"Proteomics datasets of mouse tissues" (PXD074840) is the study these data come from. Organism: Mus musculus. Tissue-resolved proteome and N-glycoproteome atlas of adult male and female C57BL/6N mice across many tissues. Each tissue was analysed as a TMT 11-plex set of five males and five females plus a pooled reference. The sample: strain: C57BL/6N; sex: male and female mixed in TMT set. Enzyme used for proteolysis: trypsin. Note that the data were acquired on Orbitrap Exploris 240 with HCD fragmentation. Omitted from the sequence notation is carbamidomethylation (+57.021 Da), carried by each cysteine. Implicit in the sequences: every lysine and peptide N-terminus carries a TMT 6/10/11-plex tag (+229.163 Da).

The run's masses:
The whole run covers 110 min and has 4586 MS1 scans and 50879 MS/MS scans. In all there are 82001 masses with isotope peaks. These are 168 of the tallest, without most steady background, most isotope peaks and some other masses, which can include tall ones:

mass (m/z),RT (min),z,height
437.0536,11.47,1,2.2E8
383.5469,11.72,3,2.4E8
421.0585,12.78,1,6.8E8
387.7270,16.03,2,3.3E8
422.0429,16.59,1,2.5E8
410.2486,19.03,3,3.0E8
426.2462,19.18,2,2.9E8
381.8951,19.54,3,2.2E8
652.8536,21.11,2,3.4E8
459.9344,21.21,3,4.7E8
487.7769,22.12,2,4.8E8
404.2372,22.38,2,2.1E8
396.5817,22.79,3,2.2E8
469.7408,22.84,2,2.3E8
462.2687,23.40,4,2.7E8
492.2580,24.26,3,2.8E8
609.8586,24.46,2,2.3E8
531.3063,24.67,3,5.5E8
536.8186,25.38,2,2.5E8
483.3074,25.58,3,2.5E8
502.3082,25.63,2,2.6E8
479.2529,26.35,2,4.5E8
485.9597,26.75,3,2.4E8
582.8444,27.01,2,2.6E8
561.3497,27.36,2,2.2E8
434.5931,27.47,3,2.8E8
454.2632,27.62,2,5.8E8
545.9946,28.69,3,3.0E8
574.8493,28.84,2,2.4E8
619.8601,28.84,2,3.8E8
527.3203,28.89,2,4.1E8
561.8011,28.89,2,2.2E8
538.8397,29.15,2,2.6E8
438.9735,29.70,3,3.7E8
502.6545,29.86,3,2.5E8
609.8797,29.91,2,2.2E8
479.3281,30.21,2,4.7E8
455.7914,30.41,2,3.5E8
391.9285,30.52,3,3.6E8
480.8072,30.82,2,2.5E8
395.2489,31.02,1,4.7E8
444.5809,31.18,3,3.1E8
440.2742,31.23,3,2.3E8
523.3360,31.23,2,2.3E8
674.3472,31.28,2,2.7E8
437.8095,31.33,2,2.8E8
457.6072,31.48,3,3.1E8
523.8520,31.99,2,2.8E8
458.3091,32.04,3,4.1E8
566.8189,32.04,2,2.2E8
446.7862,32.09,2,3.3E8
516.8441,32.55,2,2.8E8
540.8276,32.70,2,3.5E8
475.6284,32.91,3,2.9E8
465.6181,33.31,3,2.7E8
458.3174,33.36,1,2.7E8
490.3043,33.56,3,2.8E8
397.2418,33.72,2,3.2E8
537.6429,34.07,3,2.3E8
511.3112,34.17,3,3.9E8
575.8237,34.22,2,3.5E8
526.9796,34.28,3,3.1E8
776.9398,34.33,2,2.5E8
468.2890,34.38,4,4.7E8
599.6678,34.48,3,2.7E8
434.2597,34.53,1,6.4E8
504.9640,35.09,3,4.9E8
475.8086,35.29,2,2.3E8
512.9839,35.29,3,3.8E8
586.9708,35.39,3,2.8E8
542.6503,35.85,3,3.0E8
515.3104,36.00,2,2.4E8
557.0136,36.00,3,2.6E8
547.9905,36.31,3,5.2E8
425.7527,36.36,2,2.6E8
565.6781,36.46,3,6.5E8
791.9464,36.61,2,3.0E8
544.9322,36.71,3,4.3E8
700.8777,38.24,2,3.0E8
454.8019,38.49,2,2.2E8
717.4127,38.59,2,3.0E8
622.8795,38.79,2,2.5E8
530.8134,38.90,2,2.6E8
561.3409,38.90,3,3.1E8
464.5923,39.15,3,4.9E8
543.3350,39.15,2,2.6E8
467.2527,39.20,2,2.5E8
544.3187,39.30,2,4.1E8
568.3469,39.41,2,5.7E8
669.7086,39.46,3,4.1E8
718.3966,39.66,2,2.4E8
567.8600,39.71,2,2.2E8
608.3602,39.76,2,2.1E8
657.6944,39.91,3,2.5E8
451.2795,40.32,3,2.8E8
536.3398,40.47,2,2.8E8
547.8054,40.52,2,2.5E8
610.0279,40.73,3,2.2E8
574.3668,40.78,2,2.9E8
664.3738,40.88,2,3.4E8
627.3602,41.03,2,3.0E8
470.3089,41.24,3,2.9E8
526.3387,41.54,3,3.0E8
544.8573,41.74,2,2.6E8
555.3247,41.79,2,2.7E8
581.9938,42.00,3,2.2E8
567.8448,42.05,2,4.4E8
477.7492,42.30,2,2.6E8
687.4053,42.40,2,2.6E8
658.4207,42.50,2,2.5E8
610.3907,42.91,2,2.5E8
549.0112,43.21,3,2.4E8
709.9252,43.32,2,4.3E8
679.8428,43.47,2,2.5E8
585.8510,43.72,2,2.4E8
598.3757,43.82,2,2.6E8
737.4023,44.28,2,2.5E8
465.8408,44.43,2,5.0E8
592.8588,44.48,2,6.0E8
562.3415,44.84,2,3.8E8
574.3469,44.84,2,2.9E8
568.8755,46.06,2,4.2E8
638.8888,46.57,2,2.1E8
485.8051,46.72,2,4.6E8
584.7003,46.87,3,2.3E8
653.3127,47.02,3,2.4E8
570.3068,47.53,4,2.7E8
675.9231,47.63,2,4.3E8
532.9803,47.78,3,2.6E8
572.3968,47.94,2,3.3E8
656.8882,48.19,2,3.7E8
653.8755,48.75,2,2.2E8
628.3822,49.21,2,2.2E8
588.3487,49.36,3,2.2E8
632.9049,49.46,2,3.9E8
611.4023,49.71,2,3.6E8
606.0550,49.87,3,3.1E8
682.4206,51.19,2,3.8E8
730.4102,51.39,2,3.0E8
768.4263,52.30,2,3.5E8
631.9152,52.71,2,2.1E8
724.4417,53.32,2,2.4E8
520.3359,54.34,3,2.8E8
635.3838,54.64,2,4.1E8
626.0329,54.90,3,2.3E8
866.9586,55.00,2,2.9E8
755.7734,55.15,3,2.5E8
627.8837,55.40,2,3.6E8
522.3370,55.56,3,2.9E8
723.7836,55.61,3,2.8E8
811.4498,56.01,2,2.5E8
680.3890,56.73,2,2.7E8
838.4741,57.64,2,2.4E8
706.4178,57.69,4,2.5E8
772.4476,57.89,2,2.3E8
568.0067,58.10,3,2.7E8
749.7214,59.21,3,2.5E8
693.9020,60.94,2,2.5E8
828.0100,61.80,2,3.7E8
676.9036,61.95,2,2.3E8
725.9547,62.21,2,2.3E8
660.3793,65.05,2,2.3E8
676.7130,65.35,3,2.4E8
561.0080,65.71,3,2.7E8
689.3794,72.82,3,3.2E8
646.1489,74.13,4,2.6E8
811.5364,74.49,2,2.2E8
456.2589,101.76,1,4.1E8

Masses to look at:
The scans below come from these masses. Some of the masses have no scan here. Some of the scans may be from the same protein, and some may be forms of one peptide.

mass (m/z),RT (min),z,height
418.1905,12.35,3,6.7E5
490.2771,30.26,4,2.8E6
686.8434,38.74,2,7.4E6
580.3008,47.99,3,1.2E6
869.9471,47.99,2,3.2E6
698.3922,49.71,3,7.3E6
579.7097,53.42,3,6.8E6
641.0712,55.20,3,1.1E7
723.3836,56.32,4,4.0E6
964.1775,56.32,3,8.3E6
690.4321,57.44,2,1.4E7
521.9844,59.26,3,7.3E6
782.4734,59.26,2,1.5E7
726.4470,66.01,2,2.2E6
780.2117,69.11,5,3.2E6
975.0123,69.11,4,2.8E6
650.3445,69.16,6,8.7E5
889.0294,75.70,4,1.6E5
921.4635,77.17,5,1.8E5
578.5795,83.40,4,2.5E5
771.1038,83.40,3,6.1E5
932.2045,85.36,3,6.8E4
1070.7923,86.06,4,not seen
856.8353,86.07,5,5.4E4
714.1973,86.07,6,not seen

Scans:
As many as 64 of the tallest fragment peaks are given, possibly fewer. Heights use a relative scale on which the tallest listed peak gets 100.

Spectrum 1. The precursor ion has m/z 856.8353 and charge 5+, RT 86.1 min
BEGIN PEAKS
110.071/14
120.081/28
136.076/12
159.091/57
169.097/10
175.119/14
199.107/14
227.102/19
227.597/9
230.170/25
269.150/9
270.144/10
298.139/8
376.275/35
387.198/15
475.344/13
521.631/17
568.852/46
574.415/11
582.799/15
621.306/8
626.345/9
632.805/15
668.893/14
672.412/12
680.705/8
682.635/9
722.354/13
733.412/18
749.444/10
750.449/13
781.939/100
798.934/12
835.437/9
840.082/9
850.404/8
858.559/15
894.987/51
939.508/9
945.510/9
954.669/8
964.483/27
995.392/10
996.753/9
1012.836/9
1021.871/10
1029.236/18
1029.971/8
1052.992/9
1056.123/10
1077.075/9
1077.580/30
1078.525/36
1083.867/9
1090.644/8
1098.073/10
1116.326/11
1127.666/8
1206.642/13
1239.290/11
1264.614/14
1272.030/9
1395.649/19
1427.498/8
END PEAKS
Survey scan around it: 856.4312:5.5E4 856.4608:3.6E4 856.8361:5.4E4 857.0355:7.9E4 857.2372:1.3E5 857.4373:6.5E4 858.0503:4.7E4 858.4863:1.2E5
Putative peptide: DFETLENWMLQTLNEEPATPEPEAEPPRAPELK
Match probability: 0.90
Alternative assignments: none close
Interpreted peaks:
BEGIN PEAKS
110.071/14 none
120.081/28 imm F
136.076/12 none
159.091/57 imm W
169.097/10 internal-PA
175.119/14 none
199.107/14 internal-TP
227.102/19 internal-EP
227.597/9 none
230.170/25 intact tag
269.150/9 none
270.144/10 internal-PAT
298.139/8 internal-EPA
376.275/35 y1
387.198/15 none
475.344/13 none
521.631/17 y12^3
568.852/46 y8^2
574.415/11 none
582.799/15 none
621.306/8 b3
626.345/9 none
632.805/15 none
668.893/14 y10^2
672.412/12 none
680.705/8 none
682.635/9 none
722.354/13 b4
733.412/18 y11^2
749.444/10 none
750.449/13 none
781.939/100 y12^2
798.934/12 none
835.437/9 b5
840.082/9 none
850.404/8 none
858.559/15 none
894.987/51 y14^2
939.508/9 none
945.510/9 y15^2
954.669/8 none
964.483/27 b6
995.392/10 none
996.753/9 none
1012.836/9 none
1021.871/10 none
1029.236/18 none
1029.971/8 none
1052.992/9 none
1056.123/10 none
1077.075/9 none
1077.580/30 none
1078.525/36 b7
1083.867/9 none
1090.644/8 none
1098.073/10 none
1116.326/11 none
1127.666/8 none
1206.642/13 none
1239.290/11 none
1264.614/14 b8
1272.030/9 none
1395.649/19 b9
1427.498/8 none
END PEAKS

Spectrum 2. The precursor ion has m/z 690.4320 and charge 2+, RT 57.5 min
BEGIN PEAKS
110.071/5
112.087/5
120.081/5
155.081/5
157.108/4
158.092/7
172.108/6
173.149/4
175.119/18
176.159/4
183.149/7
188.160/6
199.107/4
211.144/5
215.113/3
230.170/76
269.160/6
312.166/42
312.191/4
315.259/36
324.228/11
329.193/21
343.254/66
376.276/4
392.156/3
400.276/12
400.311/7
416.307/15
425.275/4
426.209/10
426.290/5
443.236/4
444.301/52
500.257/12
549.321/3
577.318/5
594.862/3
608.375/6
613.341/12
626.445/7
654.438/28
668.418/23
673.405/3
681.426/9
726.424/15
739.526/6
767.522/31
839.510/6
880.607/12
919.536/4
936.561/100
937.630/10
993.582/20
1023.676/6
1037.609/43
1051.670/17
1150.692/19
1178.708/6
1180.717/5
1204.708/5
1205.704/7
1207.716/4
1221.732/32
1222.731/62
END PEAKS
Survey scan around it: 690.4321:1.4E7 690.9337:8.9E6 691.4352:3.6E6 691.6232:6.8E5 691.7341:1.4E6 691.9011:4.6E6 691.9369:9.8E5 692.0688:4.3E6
Putative peptide: LTPILLGNPGR
Match probability: 0.99
Alternative assignments: none close
Interpreted peaks:
BEGIN PEAKS
110.071/5 none
112.087/5 imm R-NH3
120.081/5 none
155.081/5 internal-PG
157.108/4 y1-H2O
158.092/7 y1-NH3
172.108/6 none
173.149/4 none
175.119/18 y1
176.159/4 none
183.149/7 internal-PI-CO
188.160/6 none
199.107/4 internal-TP
211.144/5 internal-PI
215.113/3 y2-NH3
230.170/76 intact tag
269.160/6 none
312.166/42 y3-NH3
312.191/4 internal-TPI
315.259/36 a1
324.228/11 internal-PIL
329.193/21 y3
343.254/66 b1
376.276/4 none
392.156/3 none
400.276/12 none
400.311/7 none
416.307/15 a2
425.275/4 internal-TPIL
426.209/10 y4-NH3
426.290/5 b2-H2O
443.236/4 y4
444.301/52 b2
500.257/12 y5
549.321/3 none
577.318/5 none
594.862/3 none
608.375/6 internal-PILLGN
613.341/12 y6
626.445/7 a4
654.438/28 b4
668.418/23 none
673.405/3 none
681.426/9 precursor-H2O^2
726.424/15 y7
739.526/6 a5
767.522/31 b5
839.510/6 y8
880.607/12 b6
919.536/4 y9-NH3
936.561/100 y9
937.630/10 b7
993.582/20 none
1023.676/6 a8
1037.609/43 y10
1051.670/17 b8
1150.692/19 none
1178.708/6 none
1180.717/5 none
1204.708/5 none
1205.704/7 none
1207.716/4 none
1221.732/32 none
1222.731/62 none
END PEAKS

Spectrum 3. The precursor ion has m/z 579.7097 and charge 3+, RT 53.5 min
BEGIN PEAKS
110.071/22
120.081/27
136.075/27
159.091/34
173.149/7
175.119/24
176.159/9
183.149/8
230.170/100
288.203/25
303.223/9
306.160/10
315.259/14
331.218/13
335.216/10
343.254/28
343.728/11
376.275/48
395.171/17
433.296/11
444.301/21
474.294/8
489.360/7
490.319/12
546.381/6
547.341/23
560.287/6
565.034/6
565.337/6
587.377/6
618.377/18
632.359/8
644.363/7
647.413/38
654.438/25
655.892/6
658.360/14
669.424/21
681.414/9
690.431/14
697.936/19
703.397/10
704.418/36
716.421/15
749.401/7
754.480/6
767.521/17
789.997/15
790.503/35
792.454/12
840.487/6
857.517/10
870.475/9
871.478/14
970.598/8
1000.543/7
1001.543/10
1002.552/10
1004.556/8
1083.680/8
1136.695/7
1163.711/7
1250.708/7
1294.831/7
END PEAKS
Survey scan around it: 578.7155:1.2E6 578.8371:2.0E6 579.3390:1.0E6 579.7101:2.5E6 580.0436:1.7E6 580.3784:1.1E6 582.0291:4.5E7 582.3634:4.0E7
Against scan 2, this peptide measures about 357.26 Da heavier. Shared peaks include scan 2's b1, b2, b4 and b5. Shifted by that mass: that scan's y5 to 857.517 (y6 here), y6 to 970.598 (y7 here), y7 to 1083.680 (y8 here).
Putative peptide: LTPILLGNPGRK
Match probability: 0.99
Alternative assignments: none close
Interpreted peaks:
BEGIN PEAKS
110.071/22 none
120.081/27 none
136.075/27 none
159.091/34 none
173.149/7 none
175.119/24 none
176.159/9 none
183.149/8 none
230.170/100 intact tag
288.203/25 none
303.223/9 none
306.160/10 none
315.259/14 a1
331.218/13 none
335.216/10 y4-NH3^2
343.254/28 b1
343.728/11 y4^2
376.275/48 y1
395.171/17 none
433.296/11 none
444.301/21 b2
474.294/8 none
489.360/7 none
490.319/12 none
546.381/6 none
547.341/23 none
560.287/6 none
565.034/6 none
565.337/6 none
587.377/6 none
618.377/18 none
632.359/8 none
644.363/7 none
647.413/38 y10^2
654.438/25 b4
655.892/6 none
658.360/14 none
669.424/21 y4-NH3
681.414/9 none
690.431/14 none
697.936/19 y11^2
703.397/10 none
704.418/36 none
716.421/15 none
749.401/7 none
754.480/6 none
767.521/17 b5
789.997/15 none
790.503/35 none
792.454/12 none
840.487/6 y6-NH3
857.517/10 y6
870.475/9 none
871.478/14 none
970.598/8 y7
1000.543/7 none
1001.543/10 none
1002.552/10 none
1004.556/8 none
1083.680/8 y8
1136.695/7 none
1163.711/7 none
1250.708/7 none
1294.831/7 none
END PEAKS

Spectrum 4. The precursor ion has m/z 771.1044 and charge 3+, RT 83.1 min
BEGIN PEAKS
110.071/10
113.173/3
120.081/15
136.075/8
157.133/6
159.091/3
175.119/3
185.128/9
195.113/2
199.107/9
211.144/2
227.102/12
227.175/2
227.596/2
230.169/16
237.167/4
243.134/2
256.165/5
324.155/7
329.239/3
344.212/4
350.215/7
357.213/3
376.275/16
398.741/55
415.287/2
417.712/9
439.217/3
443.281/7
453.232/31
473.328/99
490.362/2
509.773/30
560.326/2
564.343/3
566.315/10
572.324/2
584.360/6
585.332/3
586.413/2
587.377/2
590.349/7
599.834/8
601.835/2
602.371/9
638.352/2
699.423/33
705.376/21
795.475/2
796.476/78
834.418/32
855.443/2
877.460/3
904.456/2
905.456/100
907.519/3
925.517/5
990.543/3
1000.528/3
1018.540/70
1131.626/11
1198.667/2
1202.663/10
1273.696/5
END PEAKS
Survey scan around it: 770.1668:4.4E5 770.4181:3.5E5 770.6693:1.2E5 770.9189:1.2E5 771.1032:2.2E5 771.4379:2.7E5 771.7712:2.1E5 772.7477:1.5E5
Putative peptide: NVFDEAILAALEPPEPK
Match probability: 0.99
Alternative assignments: none close
Interpreted peaks:
BEGIN PEAKS
110.071/10 none
113.173/3 none
120.081/15 imm F
136.075/8 none
157.133/6 internal-AI-CO
159.091/3 none
175.119/3 none
185.128/9 internal-AI
195.113/2 internal-PP
199.107/9 internal-EP-CO
211.144/2 none
227.102/12 internal-EP
227.175/2 internal-IL
227.596/2 none
230.169/16 intact tag
237.167/4 y2^2
243.134/2 internal-LE
256.165/5 internal-LAA
324.155/7 internal-EPP
329.239/3 none
344.212/4 b1
350.215/7 y4^2
357.213/3 none
376.275/16 y1
398.741/55 y5^2
415.287/2 a2
417.712/9 none
439.217/3 none
443.281/7 b2
453.232/31 none
473.328/99 y2
490.362/2 none
509.773/30 none
560.326/2 none
564.343/3 none
566.315/10 none
572.324/2 none
584.360/6 y3-H2O
585.332/3 none
586.413/2 none
587.377/2 none
590.349/7 b3
599.834/8 none
601.835/2 none
602.371/9 y3
638.352/2 none
699.423/33 y4
705.376/21 b4
795.475/2 none
796.476/78 y5
834.418/32 b5
855.443/2 none
877.460/3 a6
904.456/2 none
905.456/100 b6
907.519/3 none
925.517/5 y6
990.543/3 a7
1000.528/3 b7-H2O
1018.540/70 b7
1131.626/11 b8
1198.667/2 none
1202.663/10 b9
1273.696/5 b10
END PEAKS

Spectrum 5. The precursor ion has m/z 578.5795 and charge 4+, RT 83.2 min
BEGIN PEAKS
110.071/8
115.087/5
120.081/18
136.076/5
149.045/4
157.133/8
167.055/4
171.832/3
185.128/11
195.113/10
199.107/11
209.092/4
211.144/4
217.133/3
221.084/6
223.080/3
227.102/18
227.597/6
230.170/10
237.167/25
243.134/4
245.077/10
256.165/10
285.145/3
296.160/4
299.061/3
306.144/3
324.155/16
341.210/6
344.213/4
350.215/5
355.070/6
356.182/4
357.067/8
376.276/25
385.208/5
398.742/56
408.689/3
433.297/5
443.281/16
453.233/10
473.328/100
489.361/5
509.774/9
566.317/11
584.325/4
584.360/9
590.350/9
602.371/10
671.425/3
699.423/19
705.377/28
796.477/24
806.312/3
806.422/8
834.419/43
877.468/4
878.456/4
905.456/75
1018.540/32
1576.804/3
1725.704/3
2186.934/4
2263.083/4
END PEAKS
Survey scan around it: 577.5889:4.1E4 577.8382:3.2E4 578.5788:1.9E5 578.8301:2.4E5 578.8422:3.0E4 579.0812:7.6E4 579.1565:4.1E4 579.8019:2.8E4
The same neutral mass as scan 4, at another charge and at about the same time. The peaks in common include that scan's y1, y2, y2^2, y3, y4, y4^2, y5 and y5^2.
Putative peptide: NVFDEAILAALEPPEPK
Match probability: 0.99
Alternative assignments: none close
Interpreted peaks:
BEGIN PEAKS
110.071/8 none
115.087/5 none
120.081/18 imm F
136.076/5 none
149.045/4 none
157.133/8 internal-AI-CO
167.055/4 none
171.832/3 none
185.128/11 internal-AI
195.113/10 internal-PP
199.107/11 internal-EP-CO
209.092/4 internal-EP-H2O
211.144/4 none
217.133/3 none
221.084/6 none
223.080/3 none
227.102/18 internal-EP
227.597/6 none
230.170/10 intact tag
237.167/25 y2^2
243.134/4 internal-LE
245.077/10 internal-DE
256.165/10 internal-LAA
285.145/3 none
296.160/4 none
299.061/3 none
306.144/3 internal-EPP-H2O
324.155/16 internal-EPP
341.210/6 y4-H2O^2
344.213/4 b1
350.215/5 y4^2
355.070/6 none
356.182/4 none
357.067/8 none
376.276/25 y1
385.208/5 internal-AALE
398.742/56 y5^2
408.689/3 none
433.297/5 none
443.281/16 b2
453.233/10 none
473.328/100 y2
489.361/5 none
509.774/9 none
566.317/11 none
584.325/4 none
584.360/9 y3-H2O
590.350/9 b3
602.371/10 y3
671.425/3 none
699.423/19 y4
705.377/28 b4
796.477/24 y5
806.312/3 none
806.422/8 a5
834.419/43 b5
877.468/4 none
878.456/4 none
905.456/75 b6
1018.540/32 b7
1576.804/3 none
1725.704/3 none
2186.934/4 none
2263.083/4 none
END PEAKS

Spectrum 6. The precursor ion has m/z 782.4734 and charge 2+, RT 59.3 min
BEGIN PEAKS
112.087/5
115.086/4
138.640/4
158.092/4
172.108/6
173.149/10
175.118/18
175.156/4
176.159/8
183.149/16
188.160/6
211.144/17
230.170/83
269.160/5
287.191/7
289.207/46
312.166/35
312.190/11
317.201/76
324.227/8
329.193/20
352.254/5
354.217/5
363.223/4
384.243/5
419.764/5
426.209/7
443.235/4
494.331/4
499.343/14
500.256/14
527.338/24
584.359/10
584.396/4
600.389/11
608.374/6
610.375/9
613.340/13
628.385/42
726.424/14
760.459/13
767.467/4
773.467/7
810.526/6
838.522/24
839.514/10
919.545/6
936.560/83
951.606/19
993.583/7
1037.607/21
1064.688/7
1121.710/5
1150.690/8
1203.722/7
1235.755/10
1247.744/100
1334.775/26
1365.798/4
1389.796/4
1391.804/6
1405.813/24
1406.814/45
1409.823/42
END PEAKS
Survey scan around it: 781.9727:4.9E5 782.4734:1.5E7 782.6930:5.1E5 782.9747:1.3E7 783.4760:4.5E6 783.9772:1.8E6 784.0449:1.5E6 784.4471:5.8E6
Compared with scan 2, the neutral mass is about 184.08 Da heavier. Shared peaks include scan 2's y3, y4, y5, y6, y7, y8, y9 and y10. Moved by the same mass: scan 2's b1 to 527.338 (b3 here), b2 to 628.385 (b4 here), b4 to 838.522 (b6 here), b5 to 951.606 (b7 here), b6 to 1064.688 (b8 here).
Putative peptide: SPLTPILLGNPGR
Match probability: 0.99
Alternative assignments: none close
Interpreted peaks:
BEGIN PEAKS
112.087/5 imm R-NH3
115.086/4 none
138.640/4 none
158.092/4 y1-NH3
172.108/6 none
173.149/10 none
175.118/18 y1
175.156/4 none
176.159/8 none
183.149/16 internal-PL-CO
188.160/6 none
211.144/17 internal-PL
230.170/83 intact tag
269.160/5 none
287.191/7 none
289.207/46 a1
312.166/35 y3-NH3
312.190/11 internal-PLT
317.201/76 b1
324.227/8 internal-PIL
329.193/20 y3
352.254/5 none
354.217/5 none
363.223/4 none
384.243/5 none
419.764/5 none
426.209/7 y4-NH3
443.235/4 y4
494.331/4 internal-PILLG
499.343/14 a3
500.256/14 y5
527.338/24 b3
584.359/10 none
584.396/4 none
600.389/11 a4
608.374/6 internal-PILLGN
610.375/9 b4-H2O
613.340/13 y6
628.385/42 b4
726.424/14 y7
760.459/13 none
767.467/4 none
773.467/7 precursor-H2O^2
810.526/6 a6
838.522/24 b6
839.514/10 y8
919.545/6 none
936.560/83 y9
951.606/19 b7
993.583/7 none
1037.607/21 y10
1064.688/7 b8
1121.710/5 b9
1150.690/8 y11
1203.722/7 none
1235.755/10 b10
1247.744/100 y12
1334.775/26 none
1365.798/4 none
1389.796/4 none
1391.804/6 none
1405.813/24 none
1406.814/45 none
1409.823/42 none
END PEAKS

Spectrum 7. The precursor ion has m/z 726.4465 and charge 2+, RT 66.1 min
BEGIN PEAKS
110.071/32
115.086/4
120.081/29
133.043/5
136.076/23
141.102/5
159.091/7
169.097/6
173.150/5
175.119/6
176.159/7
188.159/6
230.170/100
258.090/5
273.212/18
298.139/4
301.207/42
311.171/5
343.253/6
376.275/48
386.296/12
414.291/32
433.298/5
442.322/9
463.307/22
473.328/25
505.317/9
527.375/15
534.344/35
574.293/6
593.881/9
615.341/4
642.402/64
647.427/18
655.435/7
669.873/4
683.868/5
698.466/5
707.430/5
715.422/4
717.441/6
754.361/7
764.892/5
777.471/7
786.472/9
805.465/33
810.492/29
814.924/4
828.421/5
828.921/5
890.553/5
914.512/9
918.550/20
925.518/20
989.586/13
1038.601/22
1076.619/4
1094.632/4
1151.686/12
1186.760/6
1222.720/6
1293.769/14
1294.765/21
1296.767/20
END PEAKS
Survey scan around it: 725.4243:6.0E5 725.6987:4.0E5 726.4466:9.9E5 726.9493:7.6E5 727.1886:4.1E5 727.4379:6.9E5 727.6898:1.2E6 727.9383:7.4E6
Putative peptide: unassigned

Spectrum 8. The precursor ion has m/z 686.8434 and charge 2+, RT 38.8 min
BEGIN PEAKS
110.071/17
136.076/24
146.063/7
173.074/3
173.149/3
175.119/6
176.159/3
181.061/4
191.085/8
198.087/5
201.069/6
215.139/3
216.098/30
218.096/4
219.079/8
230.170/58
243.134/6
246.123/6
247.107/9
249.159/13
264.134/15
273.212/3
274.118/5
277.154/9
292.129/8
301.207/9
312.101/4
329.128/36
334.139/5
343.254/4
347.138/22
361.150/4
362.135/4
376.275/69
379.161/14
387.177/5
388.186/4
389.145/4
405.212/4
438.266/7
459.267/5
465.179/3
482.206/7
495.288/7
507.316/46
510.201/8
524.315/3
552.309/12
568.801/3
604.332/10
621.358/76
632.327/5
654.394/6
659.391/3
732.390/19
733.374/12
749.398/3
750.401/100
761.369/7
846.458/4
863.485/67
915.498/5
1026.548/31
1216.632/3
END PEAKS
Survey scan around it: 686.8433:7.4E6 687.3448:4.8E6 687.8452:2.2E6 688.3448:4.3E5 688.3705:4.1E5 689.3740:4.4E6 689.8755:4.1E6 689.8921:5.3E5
Putative peptide: no confident match

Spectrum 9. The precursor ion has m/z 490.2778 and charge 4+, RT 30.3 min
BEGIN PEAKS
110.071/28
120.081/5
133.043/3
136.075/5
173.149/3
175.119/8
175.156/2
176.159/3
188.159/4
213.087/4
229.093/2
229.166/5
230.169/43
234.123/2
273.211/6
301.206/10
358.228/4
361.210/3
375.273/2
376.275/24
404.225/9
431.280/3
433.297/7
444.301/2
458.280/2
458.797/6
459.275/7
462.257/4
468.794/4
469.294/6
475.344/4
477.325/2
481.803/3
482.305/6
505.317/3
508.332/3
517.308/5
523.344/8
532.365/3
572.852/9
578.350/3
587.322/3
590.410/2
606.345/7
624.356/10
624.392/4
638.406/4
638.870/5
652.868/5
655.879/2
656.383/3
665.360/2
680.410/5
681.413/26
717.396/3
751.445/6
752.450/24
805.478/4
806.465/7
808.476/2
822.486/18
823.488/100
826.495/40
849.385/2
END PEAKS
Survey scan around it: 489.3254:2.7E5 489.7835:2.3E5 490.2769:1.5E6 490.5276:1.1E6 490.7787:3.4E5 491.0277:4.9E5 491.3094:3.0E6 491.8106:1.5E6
Putative peptide: KEVTVECHIAGTR
Match probability: 0.90
Alternative assignments: none close
Interpreted peaks:
BEGIN PEAKS
110.071/28 imm H
120.081/5 none
133.043/3 imm C(cam)
136.075/5 none
173.149/3 none
175.119/8 y1
175.156/2 none
176.159/3 none
188.159/4 none
213.087/4 none
229.093/2 none
229.166/5 none
230.169/43 intact tag
234.123/2 none
273.211/6 none
301.206/10 none
358.228/4 none
361.210/3 none
375.273/2 none
376.275/24 none
404.225/9 y4
431.280/3 none
433.297/7 none
444.301/2 none
458.280/2 none
458.797/6 b4^2
459.275/7 none
462.257/4 none
468.794/4 none
469.294/6 none
475.344/4 none
477.325/2 none
481.803/3 none
482.305/6 none
505.317/3 none
508.332/3 b5^2
517.308/5 y5
523.344/8 none
532.365/3 none
572.852/9 b6^2
578.350/3 none
587.322/3 none
590.410/2 none
606.345/7 none
624.356/10 none
624.392/4 none
638.406/4 none
638.870/5 none
652.868/5 b7^2
655.879/2 none
656.383/3 none
665.360/2 none
680.410/5 none
681.413/26 none
717.396/3 none
751.445/6 none
752.450/24 none
805.478/4 none
806.465/7 none
808.476/2 none
822.486/18 none
823.488/100 none
826.495/40 none
849.385/2 none
END PEAKS

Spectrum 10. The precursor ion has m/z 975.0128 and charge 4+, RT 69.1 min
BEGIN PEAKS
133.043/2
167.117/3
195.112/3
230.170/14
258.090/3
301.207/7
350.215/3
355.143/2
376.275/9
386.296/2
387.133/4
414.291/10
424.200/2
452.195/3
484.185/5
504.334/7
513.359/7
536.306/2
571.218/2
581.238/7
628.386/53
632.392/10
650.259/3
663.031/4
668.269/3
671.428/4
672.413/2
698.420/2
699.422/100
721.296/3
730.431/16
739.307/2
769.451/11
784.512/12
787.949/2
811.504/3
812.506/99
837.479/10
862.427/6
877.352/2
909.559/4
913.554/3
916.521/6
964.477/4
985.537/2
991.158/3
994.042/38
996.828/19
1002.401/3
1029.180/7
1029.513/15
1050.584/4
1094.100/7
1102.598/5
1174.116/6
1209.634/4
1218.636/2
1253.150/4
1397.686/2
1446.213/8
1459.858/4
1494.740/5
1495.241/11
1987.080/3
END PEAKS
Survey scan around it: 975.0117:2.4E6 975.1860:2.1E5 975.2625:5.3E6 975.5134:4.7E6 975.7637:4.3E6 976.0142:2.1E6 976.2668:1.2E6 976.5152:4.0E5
Putative peptide: AIVDALPPPCESACSLPTDVDKWFHQQK
Match probability: 0.99
Alternative assignments: none close
Interpreted peaks:
BEGIN PEAKS
133.043/2 imm C(cam)
167.117/3 internal-PP-CO
195.112/3 internal-PP
230.170/14 intact tag
258.090/3 internal-PC
301.207/7 b1
350.215/3 none
355.143/2 internal-PPC
376.275/9 y1
386.296/2 a2
387.133/4 internal-PCE
414.291/10 b2
424.200/2 none
452.195/3 internal-PPPC
484.185/5 internal-PPCE
504.334/7 y2
513.359/7 b3
536.306/2 none
571.218/2 internal-PPCES
581.238/7 internal-PPPCE
628.386/53 b4
632.392/10 y3
650.259/3 none
663.031/4 y12^3
668.269/3 internal-PPPCES
671.428/4 a5
672.413/2 none
698.420/2 none
699.422/100 b5
721.296/3 none
730.431/16 y7^2
739.307/2 none
769.451/11 y4
784.512/12 a6
787.949/2 y8^2
811.504/3 none
812.506/99 b6
837.479/10 y9^2
862.427/6 none
877.352/2 none
909.559/4 b7
913.554/3 none
916.521/6 y5
964.477/4 y20^3
985.537/2 y12-NH3^2
991.158/3 none
994.042/38 y12^2
996.828/19 y21^3
1002.401/3 none
1029.180/7 y22^3
1029.513/15 y22^3+i
1050.584/4 y13^2
1094.100/7 y14^2
1102.598/5 y6
1174.116/6 y15^2
1209.634/4 y16^2
1218.636/2 none
1253.150/4 y17^2
1397.686/2 y19^2
1446.213/8 y20^2
1459.858/4 y7
1494.740/5 y21^2
1495.241/11 y21^2+i
1987.080/3 y12
END PEAKS

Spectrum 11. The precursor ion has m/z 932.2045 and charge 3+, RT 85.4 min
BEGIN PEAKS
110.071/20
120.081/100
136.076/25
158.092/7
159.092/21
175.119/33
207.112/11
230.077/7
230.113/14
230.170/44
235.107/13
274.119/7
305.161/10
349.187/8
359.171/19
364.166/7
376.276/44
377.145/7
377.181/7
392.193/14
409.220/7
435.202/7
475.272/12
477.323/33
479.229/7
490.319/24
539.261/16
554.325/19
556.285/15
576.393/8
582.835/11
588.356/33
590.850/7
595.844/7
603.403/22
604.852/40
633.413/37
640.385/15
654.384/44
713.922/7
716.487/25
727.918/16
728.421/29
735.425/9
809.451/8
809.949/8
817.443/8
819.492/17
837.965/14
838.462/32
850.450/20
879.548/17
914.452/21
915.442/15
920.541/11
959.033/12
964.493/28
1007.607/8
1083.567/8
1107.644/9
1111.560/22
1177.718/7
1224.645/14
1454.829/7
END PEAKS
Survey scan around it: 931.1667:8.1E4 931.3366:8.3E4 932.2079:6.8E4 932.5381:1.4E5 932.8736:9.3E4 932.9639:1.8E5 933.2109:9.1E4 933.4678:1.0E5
Putative peptide: VKYEETVFYGLQYILNK
Match probability: 0.99
Alternative assignments: none close
Interpreted peaks:
BEGIN PEAKS
110.071/20 none
120.081/100 imm F
136.076/25 imm Y
158.092/7 none
159.092/21 none
175.119/33 none
207.112/11 none
230.077/7 none
230.113/14 none
230.170/44 intact tag
235.107/13 none
274.119/7 none
305.161/10 none
349.187/8 none
359.171/19 none
364.166/7 none
376.276/44 y1
377.145/7 none
377.181/7 none
392.193/14 none
409.220/7 none
435.202/7 none
475.272/12 none
477.323/33 none
479.229/7 none
490.319/24 y2
539.261/16 none
554.325/19 b5^2
556.285/15 none
576.393/8 none
582.835/11 none
588.356/33 none
590.850/7 none
595.844/7 b6-H2O^2
603.403/22 y3
604.852/40 b6^2
633.413/37 none
640.385/15 none
654.384/44 b7^2
713.922/7 none
716.487/25 y4
727.918/16 b8^2
728.421/29 none
735.425/9 none
809.451/8 b9^2
809.949/8 b9^2+i
817.443/8 none
819.492/17 none
837.965/14 b10^2
838.462/32 none
850.450/20 none
879.548/17 y5
914.452/21 none
915.442/15 none
920.541/11 none
959.033/12 none
964.493/28 none
1007.607/8 y6
1083.567/8 none
1107.644/9 b5
1111.560/22 none
1177.718/7 y8
1224.645/14 none
1454.829/7 b8
END PEAKS
Looks chimeric with: SGTIFDNFLITNDEAYAEEFGNETWGVTK, 4+, precursor 932.46. Ions: 475.272 [b3] | 477.323 [y2] | 576.393 [y3] | 588.356 [b4] | 633.413 [y4] | 735.425 [b5] | 819.492 [y5] | 850.450 [b6] | 920.541 [y6] | 964.493 [b7] | 1111.560 [b8] | 1224.645 [b9]

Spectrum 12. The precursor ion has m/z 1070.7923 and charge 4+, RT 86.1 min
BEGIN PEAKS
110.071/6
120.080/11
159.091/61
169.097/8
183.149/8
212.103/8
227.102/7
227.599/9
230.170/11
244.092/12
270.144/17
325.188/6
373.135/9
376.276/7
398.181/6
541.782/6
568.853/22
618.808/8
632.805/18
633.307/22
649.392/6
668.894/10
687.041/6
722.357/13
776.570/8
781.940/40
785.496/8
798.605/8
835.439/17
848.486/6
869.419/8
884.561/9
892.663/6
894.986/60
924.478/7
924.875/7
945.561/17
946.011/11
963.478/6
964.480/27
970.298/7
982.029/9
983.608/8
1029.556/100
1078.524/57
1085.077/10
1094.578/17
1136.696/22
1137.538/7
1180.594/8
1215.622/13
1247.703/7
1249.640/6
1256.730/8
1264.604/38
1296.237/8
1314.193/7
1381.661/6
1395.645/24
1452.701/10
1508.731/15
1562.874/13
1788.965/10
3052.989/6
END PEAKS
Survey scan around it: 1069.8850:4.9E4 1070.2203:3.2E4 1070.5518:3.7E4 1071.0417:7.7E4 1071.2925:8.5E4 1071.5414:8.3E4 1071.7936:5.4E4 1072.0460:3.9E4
The same neutral mass as scan 1, at another charge and at about the same time. Shared peaks include that scan's b7, b8, b9, y1, y8^2, y10^2, y12^2 and y14^2.
Putative peptide: DFETLENWMLQTLNEEPATPEPEAEPPRAPELK
Match probability: 0.90
Alternative assignments: none close
Interpreted peaks:
BEGIN PEAKS
110.071/6 none
120.080/11 imm F
159.091/61 imm W
169.097/8 internal-PA
183.149/8 none
212.103/8 none
227.102/7 internal-EP
227.599/9 none
230.170/11 intact tag
244.092/12 internal-EN
270.144/17 internal-PAT
325.188/6 none
373.135/9 internal-NEE
376.276/7 y1
398.181/6 none
541.782/6 none
568.853/22 y8^2
618.808/8 none
632.805/18 none
633.307/22 none
649.392/6 none
668.894/10 y10^2
687.041/6 none
722.357/13 b4
776.570/8 none
781.940/40 y12^2
785.496/8 none
798.605/8 none
835.439/17 b5
848.486/6 none
869.419/8 none
884.561/9 none
892.663/6 none
894.986/60 y14^2
924.478/7 none
924.875/7 none
945.561/17 none
946.011/11 none
963.478/6 none
964.480/27 b6
970.298/7 none
982.029/9 none
983.608/8 none
1029.556/100 y17^2
1078.524/57 b7
1085.077/10 y18-H2O^2
1094.578/17 none
1136.696/22 y8
1137.538/7 none
1180.594/8 none
1215.622/13 y20^2
1247.703/7 none
1249.640/6 none
1256.730/8 none
1264.604/38 b8
1296.237/8 none
1314.193/7 none
1381.661/6 none
1395.645/24 b9
1452.701/10 none
1508.731/15 b10
1562.874/13 y12
1788.965/10 y14
3052.989/6 none
END PEAKS

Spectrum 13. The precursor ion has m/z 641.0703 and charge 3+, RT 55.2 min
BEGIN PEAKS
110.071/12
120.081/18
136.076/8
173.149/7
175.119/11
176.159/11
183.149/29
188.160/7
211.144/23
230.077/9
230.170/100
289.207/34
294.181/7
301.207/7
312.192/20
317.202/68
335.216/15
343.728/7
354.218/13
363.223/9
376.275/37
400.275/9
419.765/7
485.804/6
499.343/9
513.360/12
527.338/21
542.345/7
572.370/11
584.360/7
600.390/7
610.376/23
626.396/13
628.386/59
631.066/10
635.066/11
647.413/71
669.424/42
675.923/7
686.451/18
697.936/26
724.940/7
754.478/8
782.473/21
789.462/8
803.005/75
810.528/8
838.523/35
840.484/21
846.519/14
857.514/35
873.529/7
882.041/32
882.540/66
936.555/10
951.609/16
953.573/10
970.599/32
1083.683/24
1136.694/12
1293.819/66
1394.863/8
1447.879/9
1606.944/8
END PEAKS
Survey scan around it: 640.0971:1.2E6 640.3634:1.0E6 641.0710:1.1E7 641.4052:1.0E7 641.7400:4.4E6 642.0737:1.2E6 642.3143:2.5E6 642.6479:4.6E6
Compared with scan 3, this peptide measures about 184.08 Da heavier. Recurring here: that scan's y1, y4^2, y6, y7, y8, y10^2 and y11^2. Shifted by that mass: scan 3's b1 to 527.338 (b3 here), b2 to 628.386 (b4 here), b4 to 838.523 (b6 here), b5 to 951.609 (b7 here).
Putative peptide: SPLTPILLGNPGRK
Match probability: 0.99
Alternative assignments: none close
Interpreted peaks:
BEGIN PEAKS
110.071/12 none
120.081/18 none
136.076/8 none
173.149/7 none
175.119/11 none
176.159/11 none
183.149/29 internal-PL-CO
188.160/7 none
211.144/23 internal-PL
230.077/9 none
230.170/100 intact tag
289.207/34 a1
294.181/7 internal-PLT-H2O
301.207/7 none
312.192/20 internal-PLT
317.202/68 b1
335.216/15 y4-NH3^2
343.728/7 y4^2
354.218/13 none
363.223/9 none
376.275/37 y1
400.275/9 none
419.765/7 none
485.804/6 y7^2
499.343/9 a3
513.360/12 none
527.338/21 b3
542.345/7 y8^2
572.370/11 y3-NH3
584.360/7 none
600.390/7 a4
610.376/23 b4-H2O
626.396/13 none
628.386/59 b4
631.066/10 none
635.066/11 precursor-H2O^3
647.413/71 y10^2
669.424/42 y4-NH3
675.923/7 none
686.451/18 y4
697.936/26 y11^2
724.940/7 none
754.478/8 y12^2
782.473/21 none
789.462/8 none
803.005/75 y13^2
810.528/8 a6
838.523/35 b6
840.484/21 y6-NH3
846.519/14 none
857.514/35 y6
873.529/7 none
882.041/32 none
882.540/66 none
936.555/10 none
951.609/16 b7
953.573/10 y7-NH3
970.599/32 y7
1083.683/24 y8
1136.694/12 none
1293.819/66 y10
1394.863/8 y11
1447.879/9 none
1606.944/8 none
END PEAKS

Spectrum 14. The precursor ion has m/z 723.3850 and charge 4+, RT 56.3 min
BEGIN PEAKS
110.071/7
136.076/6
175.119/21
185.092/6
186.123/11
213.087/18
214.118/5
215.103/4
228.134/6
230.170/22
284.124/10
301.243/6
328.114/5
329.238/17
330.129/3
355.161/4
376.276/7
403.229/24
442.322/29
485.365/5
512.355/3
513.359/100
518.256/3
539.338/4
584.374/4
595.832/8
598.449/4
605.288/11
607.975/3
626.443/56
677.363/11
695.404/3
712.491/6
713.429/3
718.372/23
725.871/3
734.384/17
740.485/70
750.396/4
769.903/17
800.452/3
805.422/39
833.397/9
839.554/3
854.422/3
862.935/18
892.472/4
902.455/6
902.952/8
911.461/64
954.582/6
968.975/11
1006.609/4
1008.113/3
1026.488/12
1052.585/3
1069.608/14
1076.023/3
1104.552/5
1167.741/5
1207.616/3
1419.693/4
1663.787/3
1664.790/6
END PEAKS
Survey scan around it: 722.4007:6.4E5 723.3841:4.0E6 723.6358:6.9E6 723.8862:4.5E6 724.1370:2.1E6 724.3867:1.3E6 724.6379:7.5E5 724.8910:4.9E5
Putative peptide: VIAINVDDPDAANYKDISDVER
Match probability: 0.99
Alternative assignments: none close
Interpreted peaks:
BEGIN PEAKS
110.071/7 none
136.076/6 imm Y
175.119/21 y1
185.092/6 internal-DP-CO
186.123/11 internal-NV-CO
213.087/18 internal-DP
214.118/5 internal-NV
215.103/4 internal-VD
228.134/6 internal-IN
230.170/22 intact tag
284.124/10 internal-PDA
301.243/6 a1
328.114/5 internal-DDP
329.238/17 b1
330.129/3 internal-VDD
355.161/4 internal-PDAA
376.276/7 none
403.229/24 y3
442.322/29 b2
485.365/5 a3
512.355/3 none
513.359/100 b3
518.256/3 y4
539.338/4 none
584.374/4 none
595.832/8 y8^2
598.449/4 a4
605.288/11 y5
607.975/3 y14^3
626.443/56 b4
677.363/11 y9^2
695.404/3 none
712.491/6 a5
713.429/3 none
718.372/23 y6
725.871/3 y10-NH3^2
734.384/17 y10^2
740.485/70 b5
750.396/4 internal-NYKD
769.903/17 y11^2
800.452/3 none
805.422/39 y12^2
833.397/9 y7
839.554/3 b6
854.422/3 y13-NH3^2
862.935/18 y13^2
892.472/4 none
902.455/6 y14-H2O^2
902.952/8 y14-NH3^2
911.461/64 y14^2
954.582/6 b7
968.975/11 y15^2
1006.609/4 none
1008.113/3 none
1026.488/12 y16^2
1052.585/3 b8-NH3
1069.608/14 b8
1076.023/3 y17^2
1104.552/5 none
1167.741/5 none
1207.616/3 none
1419.693/4 none
1663.787/3 none
1664.790/6 none
END PEAKS

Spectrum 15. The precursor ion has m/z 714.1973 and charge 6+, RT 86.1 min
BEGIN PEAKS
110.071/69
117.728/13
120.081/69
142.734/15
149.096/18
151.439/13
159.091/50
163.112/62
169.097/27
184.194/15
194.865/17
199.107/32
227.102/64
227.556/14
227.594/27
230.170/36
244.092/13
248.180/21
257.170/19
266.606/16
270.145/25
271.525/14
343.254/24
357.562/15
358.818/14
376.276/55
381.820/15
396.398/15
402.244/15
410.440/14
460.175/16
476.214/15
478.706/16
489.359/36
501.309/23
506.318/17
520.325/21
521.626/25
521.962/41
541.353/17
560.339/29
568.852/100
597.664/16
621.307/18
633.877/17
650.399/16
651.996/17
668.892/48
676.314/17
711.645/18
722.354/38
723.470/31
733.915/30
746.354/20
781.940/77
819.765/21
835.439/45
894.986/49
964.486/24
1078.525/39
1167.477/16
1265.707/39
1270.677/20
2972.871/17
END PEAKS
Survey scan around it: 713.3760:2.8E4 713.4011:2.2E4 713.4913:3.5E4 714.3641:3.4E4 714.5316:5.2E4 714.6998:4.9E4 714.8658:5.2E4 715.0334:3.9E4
Same neutral mass as scan 1, at another charge and at about the same time. Shared peaks include that scan's b6, b7, y1, y8^2, y10^2, y12^2, y12^3 and y14^2.
Putative peptide: DFETLENWMLQTLNEEPATPEPEAEPPRAPELK
Match probability: 0.90
Alternative assignments: none close
Interpreted peaks:
BEGIN PEAKS
110.071/69 none
117.728/13 none
120.081/69 imm F
142.734/15 none
149.096/18 none
151.439/13 none
159.091/50 imm W
163.112/62 none
169.097/27 internal-PA
184.194/15 none
194.865/17 none
199.107/32 internal-TP
227.102/64 internal-EP
227.556/14 none
227.594/27 none
230.170/36 intact tag
244.092/13 internal-EN
248.180/21 none
257.170/19 none
266.606/16 none
270.145/25 internal-PAT
271.525/14 none
343.254/24 none
357.562/15 none
358.818/14 none
376.276/55 y1
381.820/15 none
396.398/15 none
402.244/15 none
410.440/14 none
460.175/16 none
476.214/15 none
478.706/16 none
489.359/36 y2
501.309/23 none
506.318/17 none
520.325/21 y7^2
521.626/25 y12^3
521.962/41 y12^3+i
541.353/17 none
560.339/29 y8-NH3^2
568.852/100 y8^2
597.664/16 none
621.307/18 b3
633.877/17 none
650.399/16 none
651.996/17 none
668.892/48 y10^2
676.314/17 none
711.645/18 none
722.354/38 b4
723.470/31 none
733.915/30 none
746.354/20 none
781.940/77 y12^2
819.765/21 none
835.439/45 b5
894.986/49 y14^2
964.486/24 b6
1078.525/39 b7
1167.477/16 none
1265.707/39 none
1270.677/20 none
2972.871/17 none
END PEAKS

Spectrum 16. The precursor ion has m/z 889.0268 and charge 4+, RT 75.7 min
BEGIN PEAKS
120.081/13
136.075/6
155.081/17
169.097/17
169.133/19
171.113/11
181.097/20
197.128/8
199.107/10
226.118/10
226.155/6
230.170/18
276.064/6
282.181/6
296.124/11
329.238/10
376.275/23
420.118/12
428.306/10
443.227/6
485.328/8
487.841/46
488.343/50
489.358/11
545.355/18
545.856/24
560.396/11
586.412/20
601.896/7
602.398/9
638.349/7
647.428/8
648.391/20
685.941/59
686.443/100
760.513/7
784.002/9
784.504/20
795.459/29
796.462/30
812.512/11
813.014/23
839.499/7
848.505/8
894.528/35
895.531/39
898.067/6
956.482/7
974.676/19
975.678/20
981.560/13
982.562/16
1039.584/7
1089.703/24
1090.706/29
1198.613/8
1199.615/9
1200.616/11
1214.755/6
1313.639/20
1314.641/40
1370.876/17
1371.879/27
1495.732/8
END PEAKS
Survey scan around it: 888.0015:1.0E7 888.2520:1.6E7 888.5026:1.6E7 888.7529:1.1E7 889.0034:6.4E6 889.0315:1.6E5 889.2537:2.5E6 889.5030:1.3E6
Putative peptide: KVPILVAQEGDSLQQLNDSSVIISALK
Match probability: 0.55
Alternative assignments: none close
Interpreted peaks:
BEGIN PEAKS
120.081/13 none
136.075/6 none
155.081/17 none
169.097/17 none
169.133/19 none
171.113/11 none
181.097/20 none
197.128/8 none
199.107/10 none
226.118/10 none
226.155/6 none
230.170/18 intact tag
276.064/6 none
282.181/6 none
296.124/11 none
329.238/10 none
376.275/23 y1
420.118/12 none
428.306/10 none
443.227/6 none
485.328/8 none
487.841/46 none
488.343/50 none
489.358/11 y2
545.355/18 none
545.856/24 none
560.396/11 y3
586.412/20 none
601.896/7 none
602.398/9 none
638.349/7 none
647.428/8 y4
648.391/20 none
685.941/59 none
686.443/100 none
760.513/7 y5
784.002/9 none
784.504/20 none
795.459/29 none
796.462/30 none
812.512/11 none
813.014/23 none
839.499/7 b12-H2O^2
848.505/8 b12^2
894.528/35 none
895.531/39 none
898.067/6 none
956.482/7 none
974.676/19 none
975.678/20 none
981.560/13 none
982.562/16 none
1039.584/7 none
1089.703/24 none
1090.706/29 none
1198.613/8 none
1199.615/9 none
1200.616/11 none
1214.755/6 none
1313.639/20 none
1314.641/40 none
1370.876/17 none
1371.879/27 none
1495.732/8 none
END PEAKS

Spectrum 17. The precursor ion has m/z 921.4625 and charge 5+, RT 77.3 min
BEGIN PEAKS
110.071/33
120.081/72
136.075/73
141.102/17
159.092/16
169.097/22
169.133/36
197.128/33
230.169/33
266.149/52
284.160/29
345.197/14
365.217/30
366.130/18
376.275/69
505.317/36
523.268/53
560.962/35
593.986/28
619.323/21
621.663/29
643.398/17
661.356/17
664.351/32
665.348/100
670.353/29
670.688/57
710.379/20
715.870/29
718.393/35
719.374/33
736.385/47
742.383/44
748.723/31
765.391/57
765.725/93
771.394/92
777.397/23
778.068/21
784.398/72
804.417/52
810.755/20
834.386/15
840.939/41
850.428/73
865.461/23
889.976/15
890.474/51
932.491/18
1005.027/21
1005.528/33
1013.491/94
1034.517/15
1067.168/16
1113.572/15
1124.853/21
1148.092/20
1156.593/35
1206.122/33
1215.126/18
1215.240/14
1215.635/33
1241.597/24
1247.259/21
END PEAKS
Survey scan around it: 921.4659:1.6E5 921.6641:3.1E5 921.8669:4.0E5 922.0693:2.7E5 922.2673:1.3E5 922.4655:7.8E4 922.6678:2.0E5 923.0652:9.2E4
Putative peptide: DHEKDAFEHIVTQFSSVPVSVVSDSYDIYNACEK
Match probability: 0.90
Alternative assignments: none close
Interpreted peaks:
BEGIN PEAKS
110.071/33 imm H
120.081/72 imm F
136.075/73 imm Y
141.102/17 none
159.092/16 none
169.097/22 none
169.133/36 internal-VP-CO
197.128/33 internal-VP
230.169/33 intact tag
266.149/52 internal-SVP-H2O
284.160/29 internal-SVP
345.197/14 b1
365.217/30 none
366.130/18 internal-DSY
376.275/69 y1
505.317/36 y2
523.268/53 b9^3
560.962/35 b10^3
593.986/28 b11^3
619.323/21 none
621.663/29 none
643.398/17 none
661.356/17 none
664.351/32 none
665.348/100 y3
670.353/29 b13^3
670.688/57 b13^3+i
710.379/20 none
715.870/29 b8^2
718.393/35 none
719.374/33 b14^3
736.385/47 y4
742.383/44 none
748.723/31 none
765.391/57 none
765.725/93 none
771.394/92 none
777.397/23 b16^3
778.068/21 none
784.398/72 b9^2
804.417/52 none
810.755/20 none
834.386/15 none
840.939/41 b10^2
850.428/73 y5
865.461/23 none
889.976/15 none
890.474/51 b11^2
932.491/18 b12-NH3^2
1005.027/21 b13^2
1005.528/33 b13^2+i
1013.491/94 y6
1034.517/15 none
1067.168/16 none
1113.572/15 b15-NH3^2
1124.853/21 none
1148.092/20 none
1156.593/35 b16-H2O^2
1206.122/33 b17-H2O^2
1215.126/18 b17^2
1215.240/14 none
1215.635/33 b17^2+i
1241.597/24 y8
1247.259/21 none
END PEAKS

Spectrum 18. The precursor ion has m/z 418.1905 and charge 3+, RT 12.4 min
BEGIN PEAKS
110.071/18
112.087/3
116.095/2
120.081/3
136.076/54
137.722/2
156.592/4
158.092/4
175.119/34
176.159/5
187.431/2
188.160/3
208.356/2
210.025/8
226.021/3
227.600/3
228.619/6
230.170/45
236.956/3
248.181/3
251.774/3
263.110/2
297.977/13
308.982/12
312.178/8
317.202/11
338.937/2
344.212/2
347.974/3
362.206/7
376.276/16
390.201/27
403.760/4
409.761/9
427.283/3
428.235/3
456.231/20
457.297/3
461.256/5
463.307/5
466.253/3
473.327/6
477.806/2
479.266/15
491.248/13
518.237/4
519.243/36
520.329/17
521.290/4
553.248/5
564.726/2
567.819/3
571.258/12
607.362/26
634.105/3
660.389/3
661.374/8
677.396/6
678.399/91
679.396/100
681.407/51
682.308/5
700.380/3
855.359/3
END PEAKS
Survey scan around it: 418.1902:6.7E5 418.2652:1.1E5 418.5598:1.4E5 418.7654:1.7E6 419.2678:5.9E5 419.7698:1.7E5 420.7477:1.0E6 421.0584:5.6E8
Putative peptide: CEYDGSHR
Match probability: 0.99
Alternative assignments: none close
Interpreted peaks:
BEGIN PEAKS
110.071/18 imm H
112.087/3 imm R-NH3
116.095/2 none
120.081/3 none
136.076/54 imm Y
137.722/2 none
156.592/4 y2^2
158.092/4 y1-NH3
175.119/34 y1
176.159/5 none
187.431/2 none
188.160/3 none
208.356/2 none
210.025/8 none
226.021/3 none
227.600/3 none
228.619/6 y4^2
230.170/45 intact tag
236.956/3 none
248.181/3 none
251.774/3 none
263.110/2 none
297.977/13 none
308.982/12 none
312.178/8 y2
317.202/11 none
338.937/2 none
344.212/2 none
347.974/3 none
362.206/7 a1
376.276/16 none
390.201/27 b1
403.760/4 none
409.761/9 none
427.283/3 none
428.235/3 none
456.231/20 y4
457.297/3 none
461.256/5 none
463.307/5 none
466.253/3 none
473.327/6 none
477.806/2 none
479.266/15 none
491.248/13 a2
518.237/4 none
519.243/36 b2
520.329/17 none
521.290/4 none
553.248/5 y5-H2O
564.726/2 none
567.819/3 none
571.258/12 y5
607.362/26 none
634.105/3 none
660.389/3 none
661.374/8 none
677.396/6 none
678.399/91 none
679.396/100 none
681.407/51 none
682.308/5 b3
700.380/3 none
855.359/3 none
END PEAKS

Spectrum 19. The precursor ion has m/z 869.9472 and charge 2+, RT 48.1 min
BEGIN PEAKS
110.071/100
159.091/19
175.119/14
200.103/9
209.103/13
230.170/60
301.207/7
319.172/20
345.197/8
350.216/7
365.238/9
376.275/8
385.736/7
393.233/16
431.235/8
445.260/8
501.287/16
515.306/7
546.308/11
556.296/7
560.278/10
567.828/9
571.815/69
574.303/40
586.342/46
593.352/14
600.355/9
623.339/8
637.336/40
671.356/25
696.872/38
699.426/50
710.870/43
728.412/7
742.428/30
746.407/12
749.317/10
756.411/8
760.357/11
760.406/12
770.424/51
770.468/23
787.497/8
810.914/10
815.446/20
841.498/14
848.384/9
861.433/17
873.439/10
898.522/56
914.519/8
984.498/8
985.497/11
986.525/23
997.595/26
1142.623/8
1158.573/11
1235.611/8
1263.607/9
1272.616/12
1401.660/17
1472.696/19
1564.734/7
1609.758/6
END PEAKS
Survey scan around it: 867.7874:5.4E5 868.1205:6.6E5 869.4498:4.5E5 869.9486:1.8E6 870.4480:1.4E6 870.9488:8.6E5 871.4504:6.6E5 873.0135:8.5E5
Putative peptide: YYNKDMFVSN
Match probability: 0.95
Alternative assignments: none close
Interpreted peaks:
BEGIN PEAKS
110.071/100 none
159.091/19 none
175.119/14 none
200.103/9 none
209.103/13 none
230.170/60 intact tag
301.207/7 none
319.172/20 none
345.197/8 none
350.216/7 none
365.238/9 a1
376.275/8 none
385.736/7 none
393.233/16 b1
431.235/8 none
445.260/8 none
501.287/16 none
515.306/7 none
546.308/11 none
556.296/7 b2
560.278/10 none
567.828/9 none
571.815/69 b5^2
574.303/40 none
586.342/46 none
593.352/14 none
600.355/9 none
623.339/8 none
637.336/40 b6^2
671.356/25 none
696.872/38 none
699.426/50 none
710.870/43 b7^2
728.412/7 none
742.428/30 none
746.407/12 none
749.317/10 none
756.411/8 none
760.357/11 none
760.406/12 b8^2
770.424/51 none
770.468/23 none
787.497/8 none
810.914/10 none
815.446/20 none
841.498/14 none
848.384/9 none
861.433/17 precursor-NH3^2
873.439/10 none
898.522/56 none
914.519/8 none
984.498/8 none
985.497/11 none
986.525/23 none
997.595/26 none
1142.623/8 b5
1158.573/11 none
1235.611/8 none
1263.607/9 none
1272.616/12 none
1401.660/17 none
1472.696/19 none
1564.734/7 none
1609.758/6 none
END PEAKS

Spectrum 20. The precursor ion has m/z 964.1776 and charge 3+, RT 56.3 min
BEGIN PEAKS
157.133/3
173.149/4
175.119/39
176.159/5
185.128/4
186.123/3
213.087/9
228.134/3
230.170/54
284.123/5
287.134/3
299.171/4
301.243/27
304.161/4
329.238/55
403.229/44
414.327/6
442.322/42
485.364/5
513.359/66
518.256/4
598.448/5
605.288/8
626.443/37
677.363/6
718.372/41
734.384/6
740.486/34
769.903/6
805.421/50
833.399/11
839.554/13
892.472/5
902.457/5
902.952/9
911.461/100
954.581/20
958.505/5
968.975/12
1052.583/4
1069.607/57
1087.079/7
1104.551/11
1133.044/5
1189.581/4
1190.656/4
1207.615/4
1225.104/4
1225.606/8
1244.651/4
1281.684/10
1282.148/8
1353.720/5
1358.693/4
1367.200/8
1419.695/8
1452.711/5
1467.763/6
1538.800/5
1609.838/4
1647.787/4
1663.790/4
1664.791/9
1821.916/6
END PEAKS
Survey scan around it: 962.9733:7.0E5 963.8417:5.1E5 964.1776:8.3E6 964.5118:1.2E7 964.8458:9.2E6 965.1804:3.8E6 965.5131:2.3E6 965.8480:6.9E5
Same neutral mass as scan 14, in a different charge state and at about the same time. Shared peaks include scan 14's y6, y7, y9^2, y10^2, y11^2, y12^2, y14^2 and y15^2.
Putative peptide: VIAINVDDPDAANYKDISDVER
Match probability: 0.99
Alternative assignments: none close
Interpreted peaks:
BEGIN PEAKS
157.133/3 internal-IA-CO
173.149/4 none
175.119/39 y1
176.159/5 none
185.128/4 internal-IA
186.123/3 none
213.087/9 internal-DP
228.134/3 internal-IN
230.170/54 intact tag
284.123/5 internal-PDA
287.134/3 y2-NH3
299.171/4 internal-AIN
301.243/27 a1
304.161/4 y2
329.238/55 b1
403.229/44 y3
414.327/6 a2
442.322/42 b2
485.364/5 a3
513.359/66 b3
518.256/4 y4
598.448/5 a4
605.288/8 y5
626.443/37 b4
677.363/6 y9^2
718.372/41 y6
734.384/6 y10^2
740.486/34 b5
769.903/6 y11^2
805.421/50 y12^2
833.399/11 y7
839.554/13 b6
892.472/5 none
902.457/5 y14-H2O^2
902.952/9 y14-NH3^2
911.461/100 y14^2
954.581/20 b7
958.505/5 precursor-NH3^3
968.975/12 y15^2
1052.583/4 b8-NH3
1069.607/57 b8
1087.079/7 b16^2
1104.551/11 none
1133.044/5 y18^2
1189.581/4 y19^2
1190.656/4 y8
1207.615/4 none
1225.104/4 y20^2
1225.606/8 y20^2+i
1244.651/4 b19^2
1281.684/10 b10
1282.148/8 none
1353.720/5 y9
1358.693/4 b21^2
1367.200/8 none
1419.695/8 none
1452.711/5 none
1467.763/6 y10
1538.800/5 y11
1609.838/4 y12
1647.787/4 none
1663.790/4 none
1664.791/9 none
1821.916/6 y14
END PEAKS

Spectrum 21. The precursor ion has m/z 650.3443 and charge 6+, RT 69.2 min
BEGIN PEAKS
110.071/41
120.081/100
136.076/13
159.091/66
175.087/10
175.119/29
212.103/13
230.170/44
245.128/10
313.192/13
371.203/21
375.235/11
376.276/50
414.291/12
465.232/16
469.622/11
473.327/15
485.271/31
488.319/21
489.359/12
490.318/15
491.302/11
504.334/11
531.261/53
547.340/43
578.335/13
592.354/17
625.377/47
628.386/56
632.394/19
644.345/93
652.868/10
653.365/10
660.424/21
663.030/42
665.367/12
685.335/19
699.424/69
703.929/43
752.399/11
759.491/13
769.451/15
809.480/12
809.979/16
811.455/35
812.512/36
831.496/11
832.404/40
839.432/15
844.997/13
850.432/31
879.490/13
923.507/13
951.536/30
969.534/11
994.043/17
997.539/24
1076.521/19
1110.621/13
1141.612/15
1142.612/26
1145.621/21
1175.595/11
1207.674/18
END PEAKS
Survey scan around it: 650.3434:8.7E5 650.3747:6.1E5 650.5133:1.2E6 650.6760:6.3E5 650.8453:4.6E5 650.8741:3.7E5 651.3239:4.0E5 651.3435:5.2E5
Same neutral mass as scan 10, at another charge and at about the same time. Recurring here: that scan's b5, b6, y1, y2, y3, y4, y12^2 and y12^3.
Putative peptide: AIVDALPPPCESACSLPTDVDKWFHQQK
Match probability: 0.90
Alternative assignments: none close
Interpreted peaks:
BEGIN PEAKS
110.071/41 imm H
120.081/100 imm F
136.076/13 none
159.091/66 imm W
175.087/10 none
175.119/29 none
212.103/13 none
230.170/44 intact tag
245.128/10 none
313.192/13 none
371.203/21 none
375.235/11 none
376.276/50 y1
414.291/12 b2
465.232/16 none
469.622/11 none
473.327/15 none
485.271/31 none
488.319/21 none
489.359/12 none
490.318/15 none
491.302/11 none
504.334/11 y2
531.261/53 none
547.340/43 none
578.335/13 none
592.354/17 none
625.377/47 none
628.386/56 b4
632.394/19 y3
644.345/93 none
652.868/10 none
653.365/10 none
660.424/21 none
663.030/42 y12^3
665.367/12 none
685.335/19 none
699.424/69 b5
703.929/43 none
752.399/11 none
759.491/13 none
769.451/15 y4
809.480/12 none
809.979/16 none
811.455/35 none
812.512/36 b6
831.496/11 none
832.404/40 none
839.432/15 none
844.997/13 none
850.432/31 none
879.490/13 none
923.507/13 none
951.536/30 none
969.534/11 none
994.043/17 y12^2
997.539/24 none
1076.521/19 none
1110.621/13 none
1141.612/15 none
1142.612/26 none
1145.621/21 none
1175.595/11 none
1207.674/18 none
END PEAKS
Looks chimeric with: LMFNDFLSSSSDK, 3+, precursor 650.34. Ions: 491.302 [y2] | 578.335 [y3] | 665.367 [y4] | 752.399 [y5] | 839.432 [y6] | 850.432 [b5]

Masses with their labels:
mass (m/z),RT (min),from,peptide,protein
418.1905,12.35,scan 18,CEYDGSHR,Lrp1
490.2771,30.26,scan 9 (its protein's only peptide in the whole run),KEVTVECHIAGTR,Atp1b3 (rests on one peptide)
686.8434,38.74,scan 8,not assigned,-
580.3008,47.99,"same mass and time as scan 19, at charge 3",YYNKDMFVSN,Hsd11b1
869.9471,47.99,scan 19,YYNKDMFVSN,Hsd11b1
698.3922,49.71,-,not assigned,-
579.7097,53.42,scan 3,LTPILLGNPGRK,Hsd11b1
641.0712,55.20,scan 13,SPLTPILLGNPGRK,Hsd11b1
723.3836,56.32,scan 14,VIAINVDDPDAANYKDISDVER,Ppa1
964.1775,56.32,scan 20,VIAINVDDPDAANYKDISDVER,Ppa1
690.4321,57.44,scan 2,LTPILLGNPGR,Hsd11b1
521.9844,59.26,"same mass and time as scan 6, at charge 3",SPLTPILLGNPGR,Hsd11b1
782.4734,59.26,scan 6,SPLTPILLGNPGR,Hsd11b1
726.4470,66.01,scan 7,not assigned,-
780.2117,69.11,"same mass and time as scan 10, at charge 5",AIVDALPPPCESACSLPTDVDKWFHQQK,Ppa1
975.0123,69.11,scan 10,AIVDALPPPCESACSLPTDVDKWFHQQK,Ppa1
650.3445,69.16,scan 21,AIVDALPPPCESACSLPTDVDKWFHQQK,Ppa1
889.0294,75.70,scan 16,KVPILVAQEGDSLQQLNDSSVIISALK (uncertain),"Ptges2, if the peptide is right"
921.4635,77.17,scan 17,DHEKDAFEHIVTQFSSVPVSVVSDSYDIYNACEK,Nampt
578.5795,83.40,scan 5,NVFDEAILAALEPPEPK,Cdc42
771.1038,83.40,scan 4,NVFDEAILAALEPPEPK,Cdc42
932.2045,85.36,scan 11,VKYEETVFYGLQYILNK,Nampt
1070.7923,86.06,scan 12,DFETLENWMLQTLNEEPATPEPEAEPPRAPELK,Txndc5
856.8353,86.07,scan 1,DFETLENWMLQTLNEEPATPEPEAEPPRAPELK,Txndc5
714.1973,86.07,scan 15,DFETLENWMLQTLNEEPATPEPEAEPPRAPELK,Txndc5

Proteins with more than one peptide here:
- Scans 2, 3, 6, 13 and 19: 5 peptides of 11-beta-hydroxysteroid dehydrogenase 1 (Hsd11b1, P50172). These scans cover residues 261-274 and 283-292 of its 292 residues.
- Scans 10, 14, 20 and 21: 2 peptides of Inorganic pyrophosphatase (Ppa1, Q9D819). These scans cover residues 156-177 and 261-288 of its 289 residues.
- Scans 11 and 17: 2 peptides of Nicotinamide phosphoribosyltransferase (Nampt, Q99KQ4). These scans cover residues 52-68 and 256-289 of its 491 residues.